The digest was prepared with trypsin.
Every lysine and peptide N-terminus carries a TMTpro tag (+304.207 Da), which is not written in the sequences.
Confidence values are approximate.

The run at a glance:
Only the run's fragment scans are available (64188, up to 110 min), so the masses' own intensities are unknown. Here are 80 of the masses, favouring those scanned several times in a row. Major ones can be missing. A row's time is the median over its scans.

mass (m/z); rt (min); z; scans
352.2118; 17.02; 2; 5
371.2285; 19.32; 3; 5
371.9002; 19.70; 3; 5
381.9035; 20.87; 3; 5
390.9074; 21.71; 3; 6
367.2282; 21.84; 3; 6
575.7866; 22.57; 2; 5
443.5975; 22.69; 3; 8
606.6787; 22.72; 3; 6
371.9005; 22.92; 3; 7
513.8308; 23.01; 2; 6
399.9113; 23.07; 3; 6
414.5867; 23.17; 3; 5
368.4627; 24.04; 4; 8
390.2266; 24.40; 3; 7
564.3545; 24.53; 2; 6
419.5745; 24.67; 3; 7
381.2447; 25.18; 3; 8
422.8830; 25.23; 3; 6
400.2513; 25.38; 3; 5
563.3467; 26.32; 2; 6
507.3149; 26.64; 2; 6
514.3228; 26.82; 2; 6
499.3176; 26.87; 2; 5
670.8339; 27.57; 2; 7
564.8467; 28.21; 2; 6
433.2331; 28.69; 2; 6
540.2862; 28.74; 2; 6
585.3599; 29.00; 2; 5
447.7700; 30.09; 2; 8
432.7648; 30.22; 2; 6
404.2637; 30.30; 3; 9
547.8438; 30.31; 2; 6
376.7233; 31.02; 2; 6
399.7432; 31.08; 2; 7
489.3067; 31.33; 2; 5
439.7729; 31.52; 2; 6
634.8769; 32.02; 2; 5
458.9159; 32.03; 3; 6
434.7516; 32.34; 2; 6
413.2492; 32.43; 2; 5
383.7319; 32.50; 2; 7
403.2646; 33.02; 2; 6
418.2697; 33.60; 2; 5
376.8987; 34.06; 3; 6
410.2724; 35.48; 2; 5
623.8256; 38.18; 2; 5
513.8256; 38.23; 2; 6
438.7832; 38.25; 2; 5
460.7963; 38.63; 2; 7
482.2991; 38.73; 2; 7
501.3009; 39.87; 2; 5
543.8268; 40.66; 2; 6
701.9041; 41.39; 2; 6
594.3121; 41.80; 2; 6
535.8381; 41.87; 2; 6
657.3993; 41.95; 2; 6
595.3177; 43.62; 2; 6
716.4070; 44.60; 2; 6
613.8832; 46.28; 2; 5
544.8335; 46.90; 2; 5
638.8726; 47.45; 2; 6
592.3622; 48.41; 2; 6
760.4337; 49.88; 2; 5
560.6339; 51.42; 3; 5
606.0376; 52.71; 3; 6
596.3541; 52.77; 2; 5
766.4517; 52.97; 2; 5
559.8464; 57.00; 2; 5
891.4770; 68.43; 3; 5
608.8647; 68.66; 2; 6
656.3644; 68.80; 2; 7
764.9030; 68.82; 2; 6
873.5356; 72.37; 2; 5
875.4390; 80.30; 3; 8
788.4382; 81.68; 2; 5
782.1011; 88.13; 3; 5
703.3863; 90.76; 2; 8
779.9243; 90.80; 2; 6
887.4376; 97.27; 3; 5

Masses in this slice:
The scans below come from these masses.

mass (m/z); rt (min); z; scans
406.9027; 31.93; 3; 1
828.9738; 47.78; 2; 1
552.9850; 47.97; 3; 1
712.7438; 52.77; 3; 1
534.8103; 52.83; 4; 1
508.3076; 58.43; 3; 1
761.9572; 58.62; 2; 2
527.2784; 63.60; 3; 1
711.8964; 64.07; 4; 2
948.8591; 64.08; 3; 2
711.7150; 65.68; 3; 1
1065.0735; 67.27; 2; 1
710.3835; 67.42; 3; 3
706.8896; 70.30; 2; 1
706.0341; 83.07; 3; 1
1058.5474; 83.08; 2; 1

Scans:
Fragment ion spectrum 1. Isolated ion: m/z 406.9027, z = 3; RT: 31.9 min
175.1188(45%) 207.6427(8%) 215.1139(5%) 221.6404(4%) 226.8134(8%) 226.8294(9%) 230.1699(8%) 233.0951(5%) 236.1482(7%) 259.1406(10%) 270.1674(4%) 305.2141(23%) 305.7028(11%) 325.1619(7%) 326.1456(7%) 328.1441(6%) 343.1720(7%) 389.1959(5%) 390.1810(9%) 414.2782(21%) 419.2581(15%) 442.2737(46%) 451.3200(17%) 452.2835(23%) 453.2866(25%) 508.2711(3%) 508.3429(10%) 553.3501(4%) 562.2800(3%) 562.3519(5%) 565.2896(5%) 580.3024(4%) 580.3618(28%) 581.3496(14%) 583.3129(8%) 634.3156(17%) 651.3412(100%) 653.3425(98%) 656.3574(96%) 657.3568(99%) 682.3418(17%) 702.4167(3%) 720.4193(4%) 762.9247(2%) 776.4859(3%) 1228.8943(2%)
Identified fragments: no assignments
Potential peptides: no confident match

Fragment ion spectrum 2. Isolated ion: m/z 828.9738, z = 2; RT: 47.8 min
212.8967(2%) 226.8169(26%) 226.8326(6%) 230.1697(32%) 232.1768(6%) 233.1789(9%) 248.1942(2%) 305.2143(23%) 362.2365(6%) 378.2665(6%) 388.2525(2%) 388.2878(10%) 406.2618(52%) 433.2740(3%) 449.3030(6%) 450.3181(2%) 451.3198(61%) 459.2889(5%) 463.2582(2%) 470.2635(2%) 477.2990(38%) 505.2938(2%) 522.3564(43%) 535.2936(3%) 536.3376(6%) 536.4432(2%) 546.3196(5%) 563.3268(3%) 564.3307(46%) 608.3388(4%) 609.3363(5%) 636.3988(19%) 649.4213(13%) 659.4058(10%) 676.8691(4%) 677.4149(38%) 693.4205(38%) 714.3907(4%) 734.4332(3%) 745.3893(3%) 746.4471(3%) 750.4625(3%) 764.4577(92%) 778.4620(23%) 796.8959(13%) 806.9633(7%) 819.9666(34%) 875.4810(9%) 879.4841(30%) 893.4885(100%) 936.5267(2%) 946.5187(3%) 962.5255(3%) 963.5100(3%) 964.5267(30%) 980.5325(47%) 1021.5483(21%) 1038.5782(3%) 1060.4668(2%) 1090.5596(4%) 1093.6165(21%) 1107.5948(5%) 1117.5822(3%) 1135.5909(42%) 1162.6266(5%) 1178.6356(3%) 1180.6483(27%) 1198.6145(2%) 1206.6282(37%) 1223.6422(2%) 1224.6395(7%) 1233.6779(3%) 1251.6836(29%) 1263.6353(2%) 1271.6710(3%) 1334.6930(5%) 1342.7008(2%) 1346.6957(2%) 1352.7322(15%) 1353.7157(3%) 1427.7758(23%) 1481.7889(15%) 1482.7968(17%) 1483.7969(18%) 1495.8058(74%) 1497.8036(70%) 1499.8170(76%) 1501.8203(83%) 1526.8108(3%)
Identified fragments:
451.3198: y1 +K
522.3564: y2 +A
636.3988: y3 +N
693.4205: y4 +G
764.4577: y5 +A
879.4841: y6 +D
980.5325: y7 +T
1093.6165: y8 +L
1180.6483: y9 +S
1251.6836: y10 +A
406.2618: b1 +T
477.2990: b2 +A
564.3307: b3 +S
677.4149: b4 +L
778.4620: b5 +T
893.4885: b6 +D
964.5267: b7 +A
1021.5483: b8 +G
1135.5909: b9 +N
1206.6282: b10 +A
962.5255: y7-18
963.5100: y7-17
1233.6779: y10-18
459.2889: b2-18
546.3196: b3-18
659.4058: b4-18
875.4810: b6-18
946.5187: b7-18
1117.5822: b9-18
378.2665: a1
449.3030: a2
536.3376: a3
649.4213: a4
750.4625: a5
936.5267: a7
1107.5948: a9
1178.6356: a10
819.9666: p-18^2+
305.2143: tag ion
Potential peptides:
- TASLTDAGNAK, probability 99%

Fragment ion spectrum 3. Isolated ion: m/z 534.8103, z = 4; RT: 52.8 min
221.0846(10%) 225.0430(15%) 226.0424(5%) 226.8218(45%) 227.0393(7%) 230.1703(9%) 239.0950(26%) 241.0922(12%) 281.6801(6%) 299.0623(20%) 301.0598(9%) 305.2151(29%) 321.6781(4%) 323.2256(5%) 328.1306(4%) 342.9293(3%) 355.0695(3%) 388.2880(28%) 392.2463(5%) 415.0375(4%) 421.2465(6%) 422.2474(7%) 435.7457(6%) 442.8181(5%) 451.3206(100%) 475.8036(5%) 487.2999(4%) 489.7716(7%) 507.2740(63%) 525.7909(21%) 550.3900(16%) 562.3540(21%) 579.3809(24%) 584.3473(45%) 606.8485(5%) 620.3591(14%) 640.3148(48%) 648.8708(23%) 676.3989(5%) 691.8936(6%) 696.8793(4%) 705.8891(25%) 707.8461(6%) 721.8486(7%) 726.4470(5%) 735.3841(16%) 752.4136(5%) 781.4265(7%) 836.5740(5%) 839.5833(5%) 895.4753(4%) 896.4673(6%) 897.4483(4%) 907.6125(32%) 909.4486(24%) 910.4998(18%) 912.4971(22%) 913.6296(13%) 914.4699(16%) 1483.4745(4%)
Identified fragments:
451.3206: y1 +K
579.3809: y2 +Q
726.4470: y3 +F
392.2463: b1 +S
507.2740: b2 +D
620.3591: b3 +I
735.3841: b4 +D
584.3473: b5^2+ +K
648.8708: b6^2+ +E
705.8891: b7^2+ +N
562.3540: y2-17
281.6801: y2-17^2+
696.8793: b7-18^2+
676.3989: internal KEN
305.2151: tag ion
Potential peptides:
- SDIDKENFQK, probability 99%

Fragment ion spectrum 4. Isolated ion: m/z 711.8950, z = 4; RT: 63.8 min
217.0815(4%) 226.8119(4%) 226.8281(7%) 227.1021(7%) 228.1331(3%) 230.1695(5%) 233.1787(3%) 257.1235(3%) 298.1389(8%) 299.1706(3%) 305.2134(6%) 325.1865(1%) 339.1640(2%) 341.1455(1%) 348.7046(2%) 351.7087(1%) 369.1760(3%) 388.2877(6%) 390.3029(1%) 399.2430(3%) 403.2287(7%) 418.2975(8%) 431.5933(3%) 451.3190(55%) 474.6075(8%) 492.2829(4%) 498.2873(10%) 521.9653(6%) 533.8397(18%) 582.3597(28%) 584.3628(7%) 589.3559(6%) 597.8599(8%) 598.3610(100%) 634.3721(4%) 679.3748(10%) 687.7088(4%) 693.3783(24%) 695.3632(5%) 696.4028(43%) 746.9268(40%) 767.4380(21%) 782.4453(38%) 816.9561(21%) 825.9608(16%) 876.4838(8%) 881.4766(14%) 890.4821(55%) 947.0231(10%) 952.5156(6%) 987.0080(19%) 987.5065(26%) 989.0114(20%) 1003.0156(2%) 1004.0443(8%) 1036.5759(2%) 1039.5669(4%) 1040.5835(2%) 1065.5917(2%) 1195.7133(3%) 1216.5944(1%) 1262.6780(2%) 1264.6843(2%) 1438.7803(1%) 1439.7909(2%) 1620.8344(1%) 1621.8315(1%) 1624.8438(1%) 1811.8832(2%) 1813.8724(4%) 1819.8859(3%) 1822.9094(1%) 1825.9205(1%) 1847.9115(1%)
Identified fragments:
451.3190: y1 +K
582.3597: y2 +M
696.4028: y3 +N
348.7046: y3^2+
767.4380: y4 +A
952.5156: y6 +NA
1065.5917: y7 +L
418.2975: b1 +L
634.3721: b3 +SE
533.8397: b4^2+ +K
1195.7133: b5 +E
598.3610: b5^2+
746.9268: b8^2+ +PEA
782.4453: b9^2+ +A
825.9608: b10^2+ +S
890.4821: b11^2+ +E
947.0231: b12^2+ +L
1004.0443: b13^2+ +N
1039.5669: b14^2+ +A
679.3748: y3-17
589.3559: b5-18^2+
816.9561: b10-18^2+
881.4766: b11-18^2+
390.3029: a1
217.0815: internal SE
227.1021: internal EP
228.1331: internal LN
257.1235: internal NAA
298.1389: internal PEA
299.1706: internal LNA
369.1760: internal PEAA
305.2134: tag ion
Potential peptides:
- LSEKEPEAASELNAANMK, probability 99%

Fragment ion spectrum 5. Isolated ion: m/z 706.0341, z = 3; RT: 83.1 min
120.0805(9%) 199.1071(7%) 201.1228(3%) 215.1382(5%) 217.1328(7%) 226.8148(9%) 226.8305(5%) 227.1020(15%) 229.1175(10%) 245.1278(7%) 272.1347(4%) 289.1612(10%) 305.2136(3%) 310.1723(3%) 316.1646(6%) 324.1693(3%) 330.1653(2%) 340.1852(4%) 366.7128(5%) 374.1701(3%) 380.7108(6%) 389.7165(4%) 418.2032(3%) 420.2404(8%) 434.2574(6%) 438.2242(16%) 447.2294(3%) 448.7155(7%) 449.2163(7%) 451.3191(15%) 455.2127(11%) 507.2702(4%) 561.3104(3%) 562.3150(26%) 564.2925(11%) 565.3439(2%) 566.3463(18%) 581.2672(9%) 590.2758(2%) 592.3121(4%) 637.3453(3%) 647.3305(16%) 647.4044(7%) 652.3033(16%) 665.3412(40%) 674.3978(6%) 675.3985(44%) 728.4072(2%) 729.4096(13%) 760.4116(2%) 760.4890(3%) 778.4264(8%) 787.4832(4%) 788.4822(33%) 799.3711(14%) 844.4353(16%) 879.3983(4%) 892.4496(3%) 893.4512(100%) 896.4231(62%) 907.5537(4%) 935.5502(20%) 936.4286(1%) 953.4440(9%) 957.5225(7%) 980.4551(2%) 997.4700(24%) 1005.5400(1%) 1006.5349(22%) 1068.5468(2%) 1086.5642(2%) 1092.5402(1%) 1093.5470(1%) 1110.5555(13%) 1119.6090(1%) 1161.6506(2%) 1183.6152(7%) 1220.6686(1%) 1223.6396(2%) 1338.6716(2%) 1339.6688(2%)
Identified fragments:
289.1612: y2 +NR
418.2032: y3 +E
581.2672: y4 +Y
652.3033: y5 +A
799.3711: y6 +F
896.4231: y7 +P
448.7155: y7^2+
997.4700: y8 +T
1110.5555: y9 +I
1223.6396: y10 +I
1338.6716: y11 +D
420.2404: b1 +D
507.2702: b2 +S
564.2925: b3 +G
665.3412: b4 +T
778.4264: b5 +I
893.4512: b6 +D
1006.5349: b7 +I
1119.6090: b8 +I
1220.6686: b9 +T
272.1347: y2-17
879.3983: y7-17
1092.5402: y9-18
647.3305: b4-18
760.4116: b5-18
637.3453: a4
199.1071: internal TP
201.1228: internal ID-28
215.1382: internal TI
217.1328: internal PF-28
229.1175: internal ID
245.1278: internal PF
316.1646: internal PFA
330.1653: internal TID
120.0805: imm F
305.2136: tag ion
449.2163: y7^2+ isotope
1093.5470: y9-18 isotope
1339.6688: y11 isotope
Potential peptides:
- DSGTIDIITPFAYENR, probability 99%
Further peaks fit a co-eluting peptide: EQIIFPEIDYDK, 3+, precursor 706.73. Ions: y1 451.3191, b2 562.3150, y2 566.3463, b3 675.3985, y3 729.4096, b4 788.4822, y4 844.4353, b5 935.5502, y5 957.5225, y6 1086.5642, b7 1161.6506, y7 1183.6152

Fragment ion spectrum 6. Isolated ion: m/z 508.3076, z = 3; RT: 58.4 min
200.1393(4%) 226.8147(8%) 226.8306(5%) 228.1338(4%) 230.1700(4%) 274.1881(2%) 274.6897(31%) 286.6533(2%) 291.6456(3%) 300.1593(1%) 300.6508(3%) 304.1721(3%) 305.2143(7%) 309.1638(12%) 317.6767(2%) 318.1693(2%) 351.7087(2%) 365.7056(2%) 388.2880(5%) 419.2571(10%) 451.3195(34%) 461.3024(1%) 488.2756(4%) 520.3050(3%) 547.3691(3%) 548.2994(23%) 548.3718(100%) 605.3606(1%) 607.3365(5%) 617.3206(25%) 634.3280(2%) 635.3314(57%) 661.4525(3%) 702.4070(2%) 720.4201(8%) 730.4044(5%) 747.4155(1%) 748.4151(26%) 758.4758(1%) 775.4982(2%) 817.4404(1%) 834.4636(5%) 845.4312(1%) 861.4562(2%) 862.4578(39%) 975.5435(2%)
Identified fragments:
451.3195: y1 +K
548.3718: y2 +P
274.6897: y2^2+
661.4525: y3 +L
775.4982: y4 +N
419.2571: b1 +N
548.2994: b2 +E
635.3314: b3 +S
748.4151: b4 +I
862.4578: b5 +N
975.5435: b6 +L
758.4758: y4-17
617.3206: b3-18
730.4044: b4-18
845.4312: b5-17
520.3050: a2
607.3365: a3
720.4201: a4
834.4636: a5
200.1393: internal IN-28
228.1338: internal IN
305.2143: tag ion
Potential peptides:
- NESINLPK, probability 99%

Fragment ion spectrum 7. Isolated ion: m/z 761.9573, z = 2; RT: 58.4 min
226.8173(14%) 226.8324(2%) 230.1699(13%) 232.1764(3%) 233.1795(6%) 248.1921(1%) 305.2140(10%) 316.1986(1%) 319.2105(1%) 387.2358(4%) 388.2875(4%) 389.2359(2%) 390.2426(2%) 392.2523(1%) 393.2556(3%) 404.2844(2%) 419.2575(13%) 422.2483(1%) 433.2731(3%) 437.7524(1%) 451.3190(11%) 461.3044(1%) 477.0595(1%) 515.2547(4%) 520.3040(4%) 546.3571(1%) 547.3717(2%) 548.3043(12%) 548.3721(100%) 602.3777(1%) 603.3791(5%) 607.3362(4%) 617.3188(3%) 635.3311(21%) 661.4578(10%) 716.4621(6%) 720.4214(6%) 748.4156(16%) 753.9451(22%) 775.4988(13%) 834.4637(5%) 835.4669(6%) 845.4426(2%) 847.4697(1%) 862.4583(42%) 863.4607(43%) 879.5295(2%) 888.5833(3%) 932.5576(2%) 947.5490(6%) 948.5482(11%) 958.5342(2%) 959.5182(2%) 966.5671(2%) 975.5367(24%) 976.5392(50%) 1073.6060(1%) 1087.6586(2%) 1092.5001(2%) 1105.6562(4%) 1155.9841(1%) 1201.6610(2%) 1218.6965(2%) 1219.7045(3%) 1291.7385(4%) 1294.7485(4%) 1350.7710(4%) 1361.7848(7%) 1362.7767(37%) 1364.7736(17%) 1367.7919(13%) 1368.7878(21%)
The same neutral mass as scan 6, in a different charge state and at about the same time. The peaks in common include that scan's b3, b4, b5, b6, y1, y2, y3 and y4.
Identified fragments:
451.3190: y1 +K
548.3721: y2 +P
661.4578: y3 +L
775.4988: y4 +N
888.5833: y5 +I
419.2575: b1 +N
548.3043: b2 +E
635.3311: b3 +S
748.4156: b4 +I
862.4583: b5 +N
975.5367: b6 +L
617.3188: b3-18
520.3040: a2
607.3362: a3
720.4214: a4
834.4637: a5
947.5490: a6
305.2140: tag ion
863.4607: b5 isotope
Potential peptides:
- NESINLPK, probability 99%

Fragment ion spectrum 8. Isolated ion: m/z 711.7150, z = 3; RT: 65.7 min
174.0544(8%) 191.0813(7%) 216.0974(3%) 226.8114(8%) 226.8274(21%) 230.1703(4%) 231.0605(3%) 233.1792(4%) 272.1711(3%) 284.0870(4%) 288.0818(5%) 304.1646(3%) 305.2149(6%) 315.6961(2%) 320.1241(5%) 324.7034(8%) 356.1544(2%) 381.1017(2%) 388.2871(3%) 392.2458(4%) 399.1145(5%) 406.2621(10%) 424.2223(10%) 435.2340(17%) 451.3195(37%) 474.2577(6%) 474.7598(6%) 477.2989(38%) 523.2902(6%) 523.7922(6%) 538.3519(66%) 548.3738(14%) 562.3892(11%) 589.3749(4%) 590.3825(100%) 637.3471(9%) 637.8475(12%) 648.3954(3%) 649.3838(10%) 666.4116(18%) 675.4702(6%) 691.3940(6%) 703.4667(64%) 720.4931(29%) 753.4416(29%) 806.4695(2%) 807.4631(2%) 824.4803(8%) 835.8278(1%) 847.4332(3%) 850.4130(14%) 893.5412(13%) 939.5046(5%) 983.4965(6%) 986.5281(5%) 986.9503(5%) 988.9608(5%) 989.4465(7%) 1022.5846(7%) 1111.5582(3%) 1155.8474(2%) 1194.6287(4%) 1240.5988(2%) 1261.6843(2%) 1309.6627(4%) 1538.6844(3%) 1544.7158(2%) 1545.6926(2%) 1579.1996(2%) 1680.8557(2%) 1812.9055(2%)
Identified fragments:
451.3195: y1 +K
538.3519: y2 +S
666.4116: y3 +Q
753.4416: y4 +S
824.4803: y5 +A
939.5046: y6 +D
1111.5582: y8 +GD
1240.5988: y9 +E
406.2621: b1 +T
477.2989: b2 +A
590.3825: b3 +I
703.4667: b4 +I
893.5412: b5 +W[+3.9949]
1022.5846: b6 +E
1194.6287: b8 +GD
1309.6627: b9 +D
648.3954: y3-18
649.3838: y3-17
324.7034: y3-18^2+
806.4695: y5-18
562.3892: a3
675.4702: a4
216.0974: internal SQ
231.0605: internal DD
288.0818: internal GDD
304.1646: internal IW[+3.9949]
320.1241: internal W[+3.9949]E
305.2149: tag ion
Potential peptides:
- TAIIW[+3.9949]EGDDASQSK, probability 90%

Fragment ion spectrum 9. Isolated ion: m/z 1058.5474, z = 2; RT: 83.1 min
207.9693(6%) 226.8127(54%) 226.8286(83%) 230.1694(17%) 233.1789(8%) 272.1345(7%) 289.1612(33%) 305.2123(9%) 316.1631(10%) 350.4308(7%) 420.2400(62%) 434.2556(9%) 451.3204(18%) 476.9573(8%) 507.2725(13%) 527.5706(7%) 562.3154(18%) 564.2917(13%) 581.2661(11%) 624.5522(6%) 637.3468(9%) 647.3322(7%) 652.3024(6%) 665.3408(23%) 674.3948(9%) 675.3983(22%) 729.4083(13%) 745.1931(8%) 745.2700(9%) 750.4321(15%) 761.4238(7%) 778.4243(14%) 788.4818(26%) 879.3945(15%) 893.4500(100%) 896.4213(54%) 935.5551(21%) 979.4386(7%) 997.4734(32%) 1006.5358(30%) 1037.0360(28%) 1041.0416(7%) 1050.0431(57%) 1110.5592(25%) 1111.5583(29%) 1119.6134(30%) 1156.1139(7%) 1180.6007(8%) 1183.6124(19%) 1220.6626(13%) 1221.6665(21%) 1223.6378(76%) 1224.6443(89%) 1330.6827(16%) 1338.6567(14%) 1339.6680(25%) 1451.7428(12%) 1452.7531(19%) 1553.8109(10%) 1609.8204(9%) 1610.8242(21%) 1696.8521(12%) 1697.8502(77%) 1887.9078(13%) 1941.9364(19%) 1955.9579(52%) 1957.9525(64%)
The same neutral mass as scan 5, at another charge and at about the same time. Shared peaks include that scan's y2, y4, y5, y7, y8, y9, y10 and y11.
Identified fragments:
289.1612: y2 +NR
581.2661: y4 +YE
652.3024: y5 +A
896.4213: y7 +PF
997.4734: y8 +T
1110.5592: y9 +I
1223.6378: y10 +I
1338.6567: y11 +D
1451.7428: y12 +I
1609.8204: y14 +GT
1696.8521: y15 +S
420.2400: b1 +D
507.2725: b2 +S
564.2917: b3 +G
665.3408: b4 +T
778.4243: b5 +I
893.4500: b6 +D
1006.5358: b7 +I
1119.6134: b8 +I
1220.6626: b9 +T
272.1345: y2-17
879.3945: y7-17
647.3322: b4-18
637.3468: a4
750.4321: a5
1050.0431: p-17^2+
316.1631: internal PFA
305.2123: tag ion
1111.5583: y9 isotope
1224.6443: y10 isotope
1452.7531: y12 isotope
Potential peptides:
- DSGTIDIITPFAYENR, probability 99%

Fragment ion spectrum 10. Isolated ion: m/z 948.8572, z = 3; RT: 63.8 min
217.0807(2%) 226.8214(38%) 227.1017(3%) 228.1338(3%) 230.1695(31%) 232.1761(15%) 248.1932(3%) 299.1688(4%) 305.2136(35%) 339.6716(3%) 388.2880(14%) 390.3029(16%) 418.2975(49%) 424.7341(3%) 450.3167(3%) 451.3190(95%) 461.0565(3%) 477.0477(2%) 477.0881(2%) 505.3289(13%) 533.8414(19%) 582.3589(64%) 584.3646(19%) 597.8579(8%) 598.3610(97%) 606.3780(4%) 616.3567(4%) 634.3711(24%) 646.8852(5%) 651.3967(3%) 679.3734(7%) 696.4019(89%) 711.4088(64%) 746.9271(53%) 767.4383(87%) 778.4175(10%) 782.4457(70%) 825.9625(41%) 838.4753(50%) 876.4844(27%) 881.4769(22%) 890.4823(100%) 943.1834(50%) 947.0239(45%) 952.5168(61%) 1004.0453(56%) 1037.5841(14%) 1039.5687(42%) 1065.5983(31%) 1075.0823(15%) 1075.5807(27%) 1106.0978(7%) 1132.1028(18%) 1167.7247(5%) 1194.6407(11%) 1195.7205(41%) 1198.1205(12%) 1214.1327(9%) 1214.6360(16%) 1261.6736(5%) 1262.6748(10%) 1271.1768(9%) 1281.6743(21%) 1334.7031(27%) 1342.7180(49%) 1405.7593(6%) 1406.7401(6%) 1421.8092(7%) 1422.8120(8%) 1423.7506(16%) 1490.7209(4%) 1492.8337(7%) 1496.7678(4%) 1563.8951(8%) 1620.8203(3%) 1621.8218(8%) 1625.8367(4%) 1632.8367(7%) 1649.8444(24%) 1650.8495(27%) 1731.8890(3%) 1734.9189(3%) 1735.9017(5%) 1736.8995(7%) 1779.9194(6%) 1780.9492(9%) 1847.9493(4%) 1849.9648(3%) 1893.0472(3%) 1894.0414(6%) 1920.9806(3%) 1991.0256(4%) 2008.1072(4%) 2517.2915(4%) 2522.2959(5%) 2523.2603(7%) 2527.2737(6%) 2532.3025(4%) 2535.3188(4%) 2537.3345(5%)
Same neutral mass as scan 4, in a different charge state and at about the same time. The peaks in common include scan 4's b13^2+, b14^2+, y1, y2, y3, y4, y6 and y7.
Identified fragments:
451.3190: y1 +K
582.3589: y2 +M
696.4019: y3 +N
767.4383: y4 +A
838.4753: y5 +A
952.5168: y6 +N
1065.5983: y7 +L
1194.6407: y8 +E
1281.6743: y9 +S
1423.7506: y11 +AA
1649.8444: y13 +PE
1106.0978: y15^2+ +KE
1214.1327: y17^2+ +SE
418.2975: b1 +L
505.3289: b2 +S
634.3711: b3 +E
533.8414: b4^2+ +K
1195.7205: b5 +E
598.3610: b5^2+
646.8852: b6^2+ +P
1421.8092: b7 +E
711.4088: b7^2+
1492.8337: b8 +A
746.9271: b8^2+
1563.8951: b9 +A
782.4457: b9^2+
825.9625: b10^2+ +S
890.4823: b11^2+ +E
1893.0472: b12 +L
947.0239: b12^2+
1004.0453: b13^2+ +N
1039.5687: b14^2+ +A
1075.0823: b15^2+ +A
1132.1028: b16^2+ +N
679.3734: y3-17
1334.7031: y10-18
616.3567: b3-18
881.4769: b11-18^2+
390.3029: a1
606.3780: a3
1167.7247: a5
943.1834: p-17^3+
217.0807: internal SE
227.1017: internal EP
228.1338: internal LN
299.1688: internal LNA
305.2136: tag ion
1075.5807: b15^2+ isotope
1214.6360: y17^2+ isotope
1422.8120: b7 isotope
1650.8495: y13 isotope
1894.0414: b12 isotope
Potential peptides:
- LSEKEPEAASELNAANMK, probability 99%

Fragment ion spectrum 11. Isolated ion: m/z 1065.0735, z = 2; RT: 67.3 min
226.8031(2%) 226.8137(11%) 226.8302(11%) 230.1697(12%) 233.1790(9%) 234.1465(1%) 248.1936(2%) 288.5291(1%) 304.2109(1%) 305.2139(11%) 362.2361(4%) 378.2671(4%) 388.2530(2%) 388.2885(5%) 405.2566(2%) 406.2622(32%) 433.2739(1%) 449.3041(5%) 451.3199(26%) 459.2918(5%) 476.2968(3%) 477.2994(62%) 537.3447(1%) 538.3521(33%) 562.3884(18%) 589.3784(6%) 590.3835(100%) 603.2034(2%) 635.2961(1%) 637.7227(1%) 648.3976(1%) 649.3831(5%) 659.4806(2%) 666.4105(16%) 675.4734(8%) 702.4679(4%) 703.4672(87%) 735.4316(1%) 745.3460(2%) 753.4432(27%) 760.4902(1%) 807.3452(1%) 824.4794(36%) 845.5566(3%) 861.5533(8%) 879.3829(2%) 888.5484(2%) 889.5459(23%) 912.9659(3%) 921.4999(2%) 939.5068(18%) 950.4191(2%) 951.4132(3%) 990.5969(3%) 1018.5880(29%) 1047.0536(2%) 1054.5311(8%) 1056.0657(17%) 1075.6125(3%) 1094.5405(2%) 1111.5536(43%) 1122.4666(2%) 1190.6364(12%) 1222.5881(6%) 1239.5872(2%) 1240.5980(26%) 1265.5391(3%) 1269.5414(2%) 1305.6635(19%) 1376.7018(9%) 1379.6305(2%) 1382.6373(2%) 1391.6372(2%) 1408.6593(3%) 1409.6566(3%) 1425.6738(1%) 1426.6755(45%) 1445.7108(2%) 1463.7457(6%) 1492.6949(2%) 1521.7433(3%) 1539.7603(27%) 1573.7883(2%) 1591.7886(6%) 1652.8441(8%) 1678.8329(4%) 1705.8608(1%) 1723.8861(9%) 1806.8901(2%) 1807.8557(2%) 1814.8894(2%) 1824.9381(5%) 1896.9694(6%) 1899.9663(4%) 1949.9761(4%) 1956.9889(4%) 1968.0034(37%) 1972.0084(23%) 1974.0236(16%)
Relative to scan 8, this peptide measures about 3.99 Da lighter. Shared peaks include scan 8's y1, y2, y3, y4, y5, y6, y8 and y9. Moved by the same mass: scan 8's b5 to 889.5459, b6 to 1018.5880, b8 to 1190.6364, b9 to 1305.6635.
Identified fragments:
451.3199: y1 +K
538.3521: y2 +S
666.4105: y3 +Q
753.4432: y4 +S
824.4794: y5 +A
939.5068: y6 +D
1054.5311: y7 +D
1111.5536: y8 +G
1240.5980: y9 +E
1426.6755: y10 +W
1539.7603: y11 +I
1652.8441: y12 +I
1723.8861: y13 +A
406.2622: b1 +T
477.2994: b2 +A
590.3835: b3 +I
703.4672: b4 +I
889.5459: b5 +W
1018.5880: b6 +E
1075.6125: b7 +G
1190.6364: b8 +D
1305.6635: b9 +D
1376.7018: b10 +A
1463.7457: b11 +S
1591.7886: b12 +Q
1678.8329: b13 +S
648.3976: y3-18
649.3831: y3-17
735.4316: y4-18
921.4999: y6-18
1222.5881: y9-18
1408.6593: y10-18
1409.6566: y10-17
1521.7433: y11-18
1705.8608: y13-18
459.2918: b2-18
1445.7108: b11-18
1573.7883: b12-18
378.2671: a1
449.3041: a2
562.3884: a3
675.4734: a4
861.5533: a5
990.5969: a6
1056.0657: p-18^2+
305.2139: tag ion
Potential peptides:
- TAIIWEGDDASQSK, probability 99%

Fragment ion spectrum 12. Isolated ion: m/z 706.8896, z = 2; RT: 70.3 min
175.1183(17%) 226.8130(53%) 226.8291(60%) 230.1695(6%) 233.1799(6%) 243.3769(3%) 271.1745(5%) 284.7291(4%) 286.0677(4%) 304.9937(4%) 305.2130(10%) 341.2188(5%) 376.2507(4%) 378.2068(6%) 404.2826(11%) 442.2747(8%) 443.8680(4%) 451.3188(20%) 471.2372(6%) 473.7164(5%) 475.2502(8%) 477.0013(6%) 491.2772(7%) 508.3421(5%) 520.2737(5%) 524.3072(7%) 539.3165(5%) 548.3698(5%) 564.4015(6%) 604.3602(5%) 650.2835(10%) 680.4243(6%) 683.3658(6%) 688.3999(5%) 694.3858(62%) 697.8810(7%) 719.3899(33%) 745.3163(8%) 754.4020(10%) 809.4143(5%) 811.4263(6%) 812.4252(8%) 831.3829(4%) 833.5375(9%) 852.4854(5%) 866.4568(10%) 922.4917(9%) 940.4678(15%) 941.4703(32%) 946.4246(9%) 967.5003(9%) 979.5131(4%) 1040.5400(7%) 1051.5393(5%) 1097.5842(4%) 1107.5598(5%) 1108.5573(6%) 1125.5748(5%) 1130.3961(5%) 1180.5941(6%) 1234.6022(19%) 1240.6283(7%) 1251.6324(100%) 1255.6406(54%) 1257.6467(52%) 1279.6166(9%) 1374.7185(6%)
Identified fragments:
175.1183: y1 +R
694.3858: y6
809.4143: y7 +D
922.4917: y8 +L
1051.5393: y9 +E
491.2772: b2 +GE
604.3602: b3 +L
719.3899: b4 +D
866.4568: b5 +F
967.5003: b6 +T
1125.5748: b8 +AS
271.1745: y2-17
1107.5598: b8-18
1097.5842: a8
697.8810: p-18^2+
305.2130: tag ion
1108.5573: b8-18 isotope
Potential peptides:
- GELDFTASLR, probability 99%

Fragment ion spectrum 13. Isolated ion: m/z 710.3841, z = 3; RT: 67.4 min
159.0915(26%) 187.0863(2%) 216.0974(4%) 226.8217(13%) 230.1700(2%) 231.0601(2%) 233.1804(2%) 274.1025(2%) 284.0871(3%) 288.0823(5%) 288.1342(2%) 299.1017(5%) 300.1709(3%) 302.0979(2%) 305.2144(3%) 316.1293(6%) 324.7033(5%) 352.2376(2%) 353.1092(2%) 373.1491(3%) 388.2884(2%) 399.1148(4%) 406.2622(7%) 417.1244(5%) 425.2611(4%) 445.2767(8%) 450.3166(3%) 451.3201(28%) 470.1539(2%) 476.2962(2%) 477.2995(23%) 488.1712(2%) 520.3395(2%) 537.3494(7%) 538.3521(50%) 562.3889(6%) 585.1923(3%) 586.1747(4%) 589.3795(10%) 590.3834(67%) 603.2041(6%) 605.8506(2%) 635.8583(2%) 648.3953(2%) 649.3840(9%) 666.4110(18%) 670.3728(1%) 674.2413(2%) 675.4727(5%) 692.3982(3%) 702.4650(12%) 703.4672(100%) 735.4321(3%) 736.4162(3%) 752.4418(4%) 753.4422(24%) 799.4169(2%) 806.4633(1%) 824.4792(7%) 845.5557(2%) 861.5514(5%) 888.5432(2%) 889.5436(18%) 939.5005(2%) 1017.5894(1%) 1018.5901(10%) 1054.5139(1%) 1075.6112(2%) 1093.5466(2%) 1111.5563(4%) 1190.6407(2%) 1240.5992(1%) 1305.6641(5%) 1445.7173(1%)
The same neutral mass as scan 11, at another charge and at about the same time. Shared peaks include scan 11's y1, y2, y3, y4, y5, y6, y8 and y9.
Identified fragments:
451.3201: y1 +K
538.3521: y2 +S
666.4110: y3 +Q
753.4422: y4 +S
824.4792: y5 +A
939.5005: y6 +D
1111.5563: y8 +GD
1240.5992: y9 +E
406.2622: b1 +T
477.2995: b2 +A
590.3834: b3 +I
703.4672: b4 +I
889.5436: b5 +W
1018.5901: b6 +E
1075.6112: b7 +G
1190.6407: b8 +D
1305.6641: b9 +D
520.3395: y2-18
648.3953: y3-18
649.3840: y3-17
324.7033: y3-18^2+
735.4321: y4-18
736.4162: y4-17
806.4633: y5-18
1093.5466: y8-18
1445.7173: b11-18
562.3889: a3
675.4727: a4
861.5514: a5
216.0974: internal SQ
231.0601: internal DD
274.1025: internal DAS
284.0871: internal EGD-18
288.0823: internal GDD
288.1342: internal WE-28
300.1709: internal IW
302.0979: internal EGD
316.1293: internal WE
373.1491: internal WEG
417.1244: internal EGDD
159.0915: imm W
305.2144: tag ion
Potential peptides:
- TAIIWEGDDASQSK, probability 99%

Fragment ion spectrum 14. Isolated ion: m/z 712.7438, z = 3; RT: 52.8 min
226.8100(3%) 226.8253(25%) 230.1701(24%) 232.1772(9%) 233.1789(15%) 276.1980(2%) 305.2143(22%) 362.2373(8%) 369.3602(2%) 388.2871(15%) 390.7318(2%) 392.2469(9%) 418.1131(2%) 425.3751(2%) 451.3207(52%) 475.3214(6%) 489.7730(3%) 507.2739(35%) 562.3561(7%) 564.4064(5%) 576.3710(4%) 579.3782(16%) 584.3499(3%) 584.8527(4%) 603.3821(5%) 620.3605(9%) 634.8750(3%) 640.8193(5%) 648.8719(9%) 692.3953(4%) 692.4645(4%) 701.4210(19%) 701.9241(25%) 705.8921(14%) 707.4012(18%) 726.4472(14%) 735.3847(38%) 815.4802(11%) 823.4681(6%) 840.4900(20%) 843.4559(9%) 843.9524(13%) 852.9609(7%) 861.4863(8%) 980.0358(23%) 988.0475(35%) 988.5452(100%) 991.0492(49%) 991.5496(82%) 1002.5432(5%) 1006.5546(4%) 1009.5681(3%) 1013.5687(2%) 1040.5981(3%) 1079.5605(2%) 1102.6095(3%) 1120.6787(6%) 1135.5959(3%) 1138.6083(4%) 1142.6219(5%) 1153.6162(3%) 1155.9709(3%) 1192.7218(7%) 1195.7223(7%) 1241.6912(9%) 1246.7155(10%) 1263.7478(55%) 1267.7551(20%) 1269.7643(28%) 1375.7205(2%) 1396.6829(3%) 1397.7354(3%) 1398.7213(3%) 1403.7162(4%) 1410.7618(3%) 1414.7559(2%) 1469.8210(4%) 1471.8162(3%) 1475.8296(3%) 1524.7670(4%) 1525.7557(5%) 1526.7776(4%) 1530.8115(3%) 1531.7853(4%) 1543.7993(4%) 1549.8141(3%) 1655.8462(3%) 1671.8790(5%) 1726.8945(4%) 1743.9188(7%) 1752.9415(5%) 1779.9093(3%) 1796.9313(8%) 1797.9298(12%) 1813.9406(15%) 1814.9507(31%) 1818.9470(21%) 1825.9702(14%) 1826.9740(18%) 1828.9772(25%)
The same neutral mass as scan 3, in a different charge state and at about the same time. Recurring here: scan 3's b3, b4, b5^2+, b6^2+, b7^2+, y1, y2 and y3.
Identified fragments:
451.3207: y1 +K
579.3782: y2 +Q
726.4472: y3 +F
840.4900: y4 +N
701.4210: y6^2+ +KE
815.4802: y8^2+ +ID
392.2469: b1 +S
507.2739: b2 +D
620.3605: b3 +I
735.3847: b4 +D
584.3499: b5^2+ +K
648.8719: b6^2+ +E
1410.7618: b7 +N
705.8921: b7^2+
843.4559: b9^2+ +FQ
562.3561: y2-17
823.4681: y4-17
305.2143: tag ion
584.8527: b5^2+ isotope
701.9241: y6^2+ isotope
843.9524: b9^2+ isotope
Potential peptides:
- SDIDKENFQK, probability 99%

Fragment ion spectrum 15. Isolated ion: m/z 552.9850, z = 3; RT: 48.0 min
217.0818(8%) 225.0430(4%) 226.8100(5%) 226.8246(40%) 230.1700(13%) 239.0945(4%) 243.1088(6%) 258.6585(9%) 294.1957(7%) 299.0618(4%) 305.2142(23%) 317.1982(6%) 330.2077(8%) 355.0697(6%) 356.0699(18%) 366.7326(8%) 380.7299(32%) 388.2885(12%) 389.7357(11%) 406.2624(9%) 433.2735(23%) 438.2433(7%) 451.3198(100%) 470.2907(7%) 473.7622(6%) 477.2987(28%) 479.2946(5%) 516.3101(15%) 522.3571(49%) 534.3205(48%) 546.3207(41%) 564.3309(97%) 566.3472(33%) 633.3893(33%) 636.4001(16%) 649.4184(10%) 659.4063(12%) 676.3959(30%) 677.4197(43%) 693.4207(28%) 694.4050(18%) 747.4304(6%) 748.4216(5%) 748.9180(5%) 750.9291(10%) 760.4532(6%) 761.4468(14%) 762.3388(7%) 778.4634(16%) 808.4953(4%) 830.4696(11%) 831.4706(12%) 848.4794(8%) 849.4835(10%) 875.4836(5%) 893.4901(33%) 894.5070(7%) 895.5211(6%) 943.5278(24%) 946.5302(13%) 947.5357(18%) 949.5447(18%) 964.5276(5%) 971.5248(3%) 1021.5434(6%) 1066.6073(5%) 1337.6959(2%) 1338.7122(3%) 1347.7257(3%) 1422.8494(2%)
The same neutral mass as scan 2, at another charge and at about the same time. The peaks in common include scan 2's b5, b6, b7, b8, y1, y2, y3 and y4.
Identified fragments:
451.3198: y1 +K
522.3571: y2 +A
636.4001: y3 +N
693.4207: y4 +G
406.2624: b1 +T
477.2987: b2 +A
564.3309: b3 +S
677.4197: b4 +L
778.4634: b5 +T
893.4901: b6 +D
964.5276: b7 +A
1021.5434: b8 +G
676.3959: y4-17
747.4304: y5-17
546.3207: b3-18
659.4063: b4-18
760.4532: b5-18
875.4836: b6-18
649.4184: a4
217.0818: internal TD
243.1088: internal AGN
305.2142: tag ion
Potential peptides:
- TASLTDAGNAK, probability 99%

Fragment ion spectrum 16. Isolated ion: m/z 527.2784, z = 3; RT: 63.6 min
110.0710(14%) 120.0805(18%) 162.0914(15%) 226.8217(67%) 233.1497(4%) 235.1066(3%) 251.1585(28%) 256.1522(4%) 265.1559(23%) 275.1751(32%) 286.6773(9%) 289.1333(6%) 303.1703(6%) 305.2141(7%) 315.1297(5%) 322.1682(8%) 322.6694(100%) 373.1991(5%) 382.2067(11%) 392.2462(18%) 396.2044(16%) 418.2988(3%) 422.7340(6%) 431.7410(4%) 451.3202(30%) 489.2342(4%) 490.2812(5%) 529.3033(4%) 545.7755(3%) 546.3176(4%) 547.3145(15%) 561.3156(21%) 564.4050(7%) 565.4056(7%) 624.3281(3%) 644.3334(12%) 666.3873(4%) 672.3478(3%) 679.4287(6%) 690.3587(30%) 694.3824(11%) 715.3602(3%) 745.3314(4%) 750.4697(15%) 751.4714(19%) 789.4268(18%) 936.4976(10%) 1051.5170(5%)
Identified fragments:
490.2812: y4
561.3156: y5 +A
690.3587: y6 +E
789.4268: y7 +V
936.4976: y8 +F
1051.5170: y9 +D
392.2462: b1 +S
529.3033: b2 +H
265.1559: b2^2+
644.3334: b3 +D
322.6694: b3^2+
396.2044: b4^2+ +F
545.7755: b7^2+ +VEA
289.1333: y2-17
672.3478: y6-18
256.1522: b2-18^2+
110.0710: imm H
120.0805: imm F
305.2141: tag ion
Potential peptides:
- SHDFVEAALMR, probability 99%

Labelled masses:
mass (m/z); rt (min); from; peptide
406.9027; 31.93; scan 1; no label
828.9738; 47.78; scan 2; TASLTDAGNAK
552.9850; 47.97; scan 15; TASLTDAGNAK
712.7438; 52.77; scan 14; SDIDKENFQK
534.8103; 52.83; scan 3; SDIDKENFQK
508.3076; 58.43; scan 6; NESINLPK
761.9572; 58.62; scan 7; NESINLPK
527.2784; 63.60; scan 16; SHDFVEAALMR
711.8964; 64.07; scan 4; LSEKEPEAASELNAANMK
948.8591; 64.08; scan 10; LSEKEPEAASELNAANMK
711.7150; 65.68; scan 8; TAIIW[+3.9949]EGDDASQSK
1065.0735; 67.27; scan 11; TAIIWEGDDASQSK
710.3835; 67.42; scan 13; TAIIWEGDDASQSK
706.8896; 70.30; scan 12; GELDFTASLR
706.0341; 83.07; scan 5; DSGTIDIITPFAYENR
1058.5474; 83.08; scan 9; DSGTIDIITPFAYENR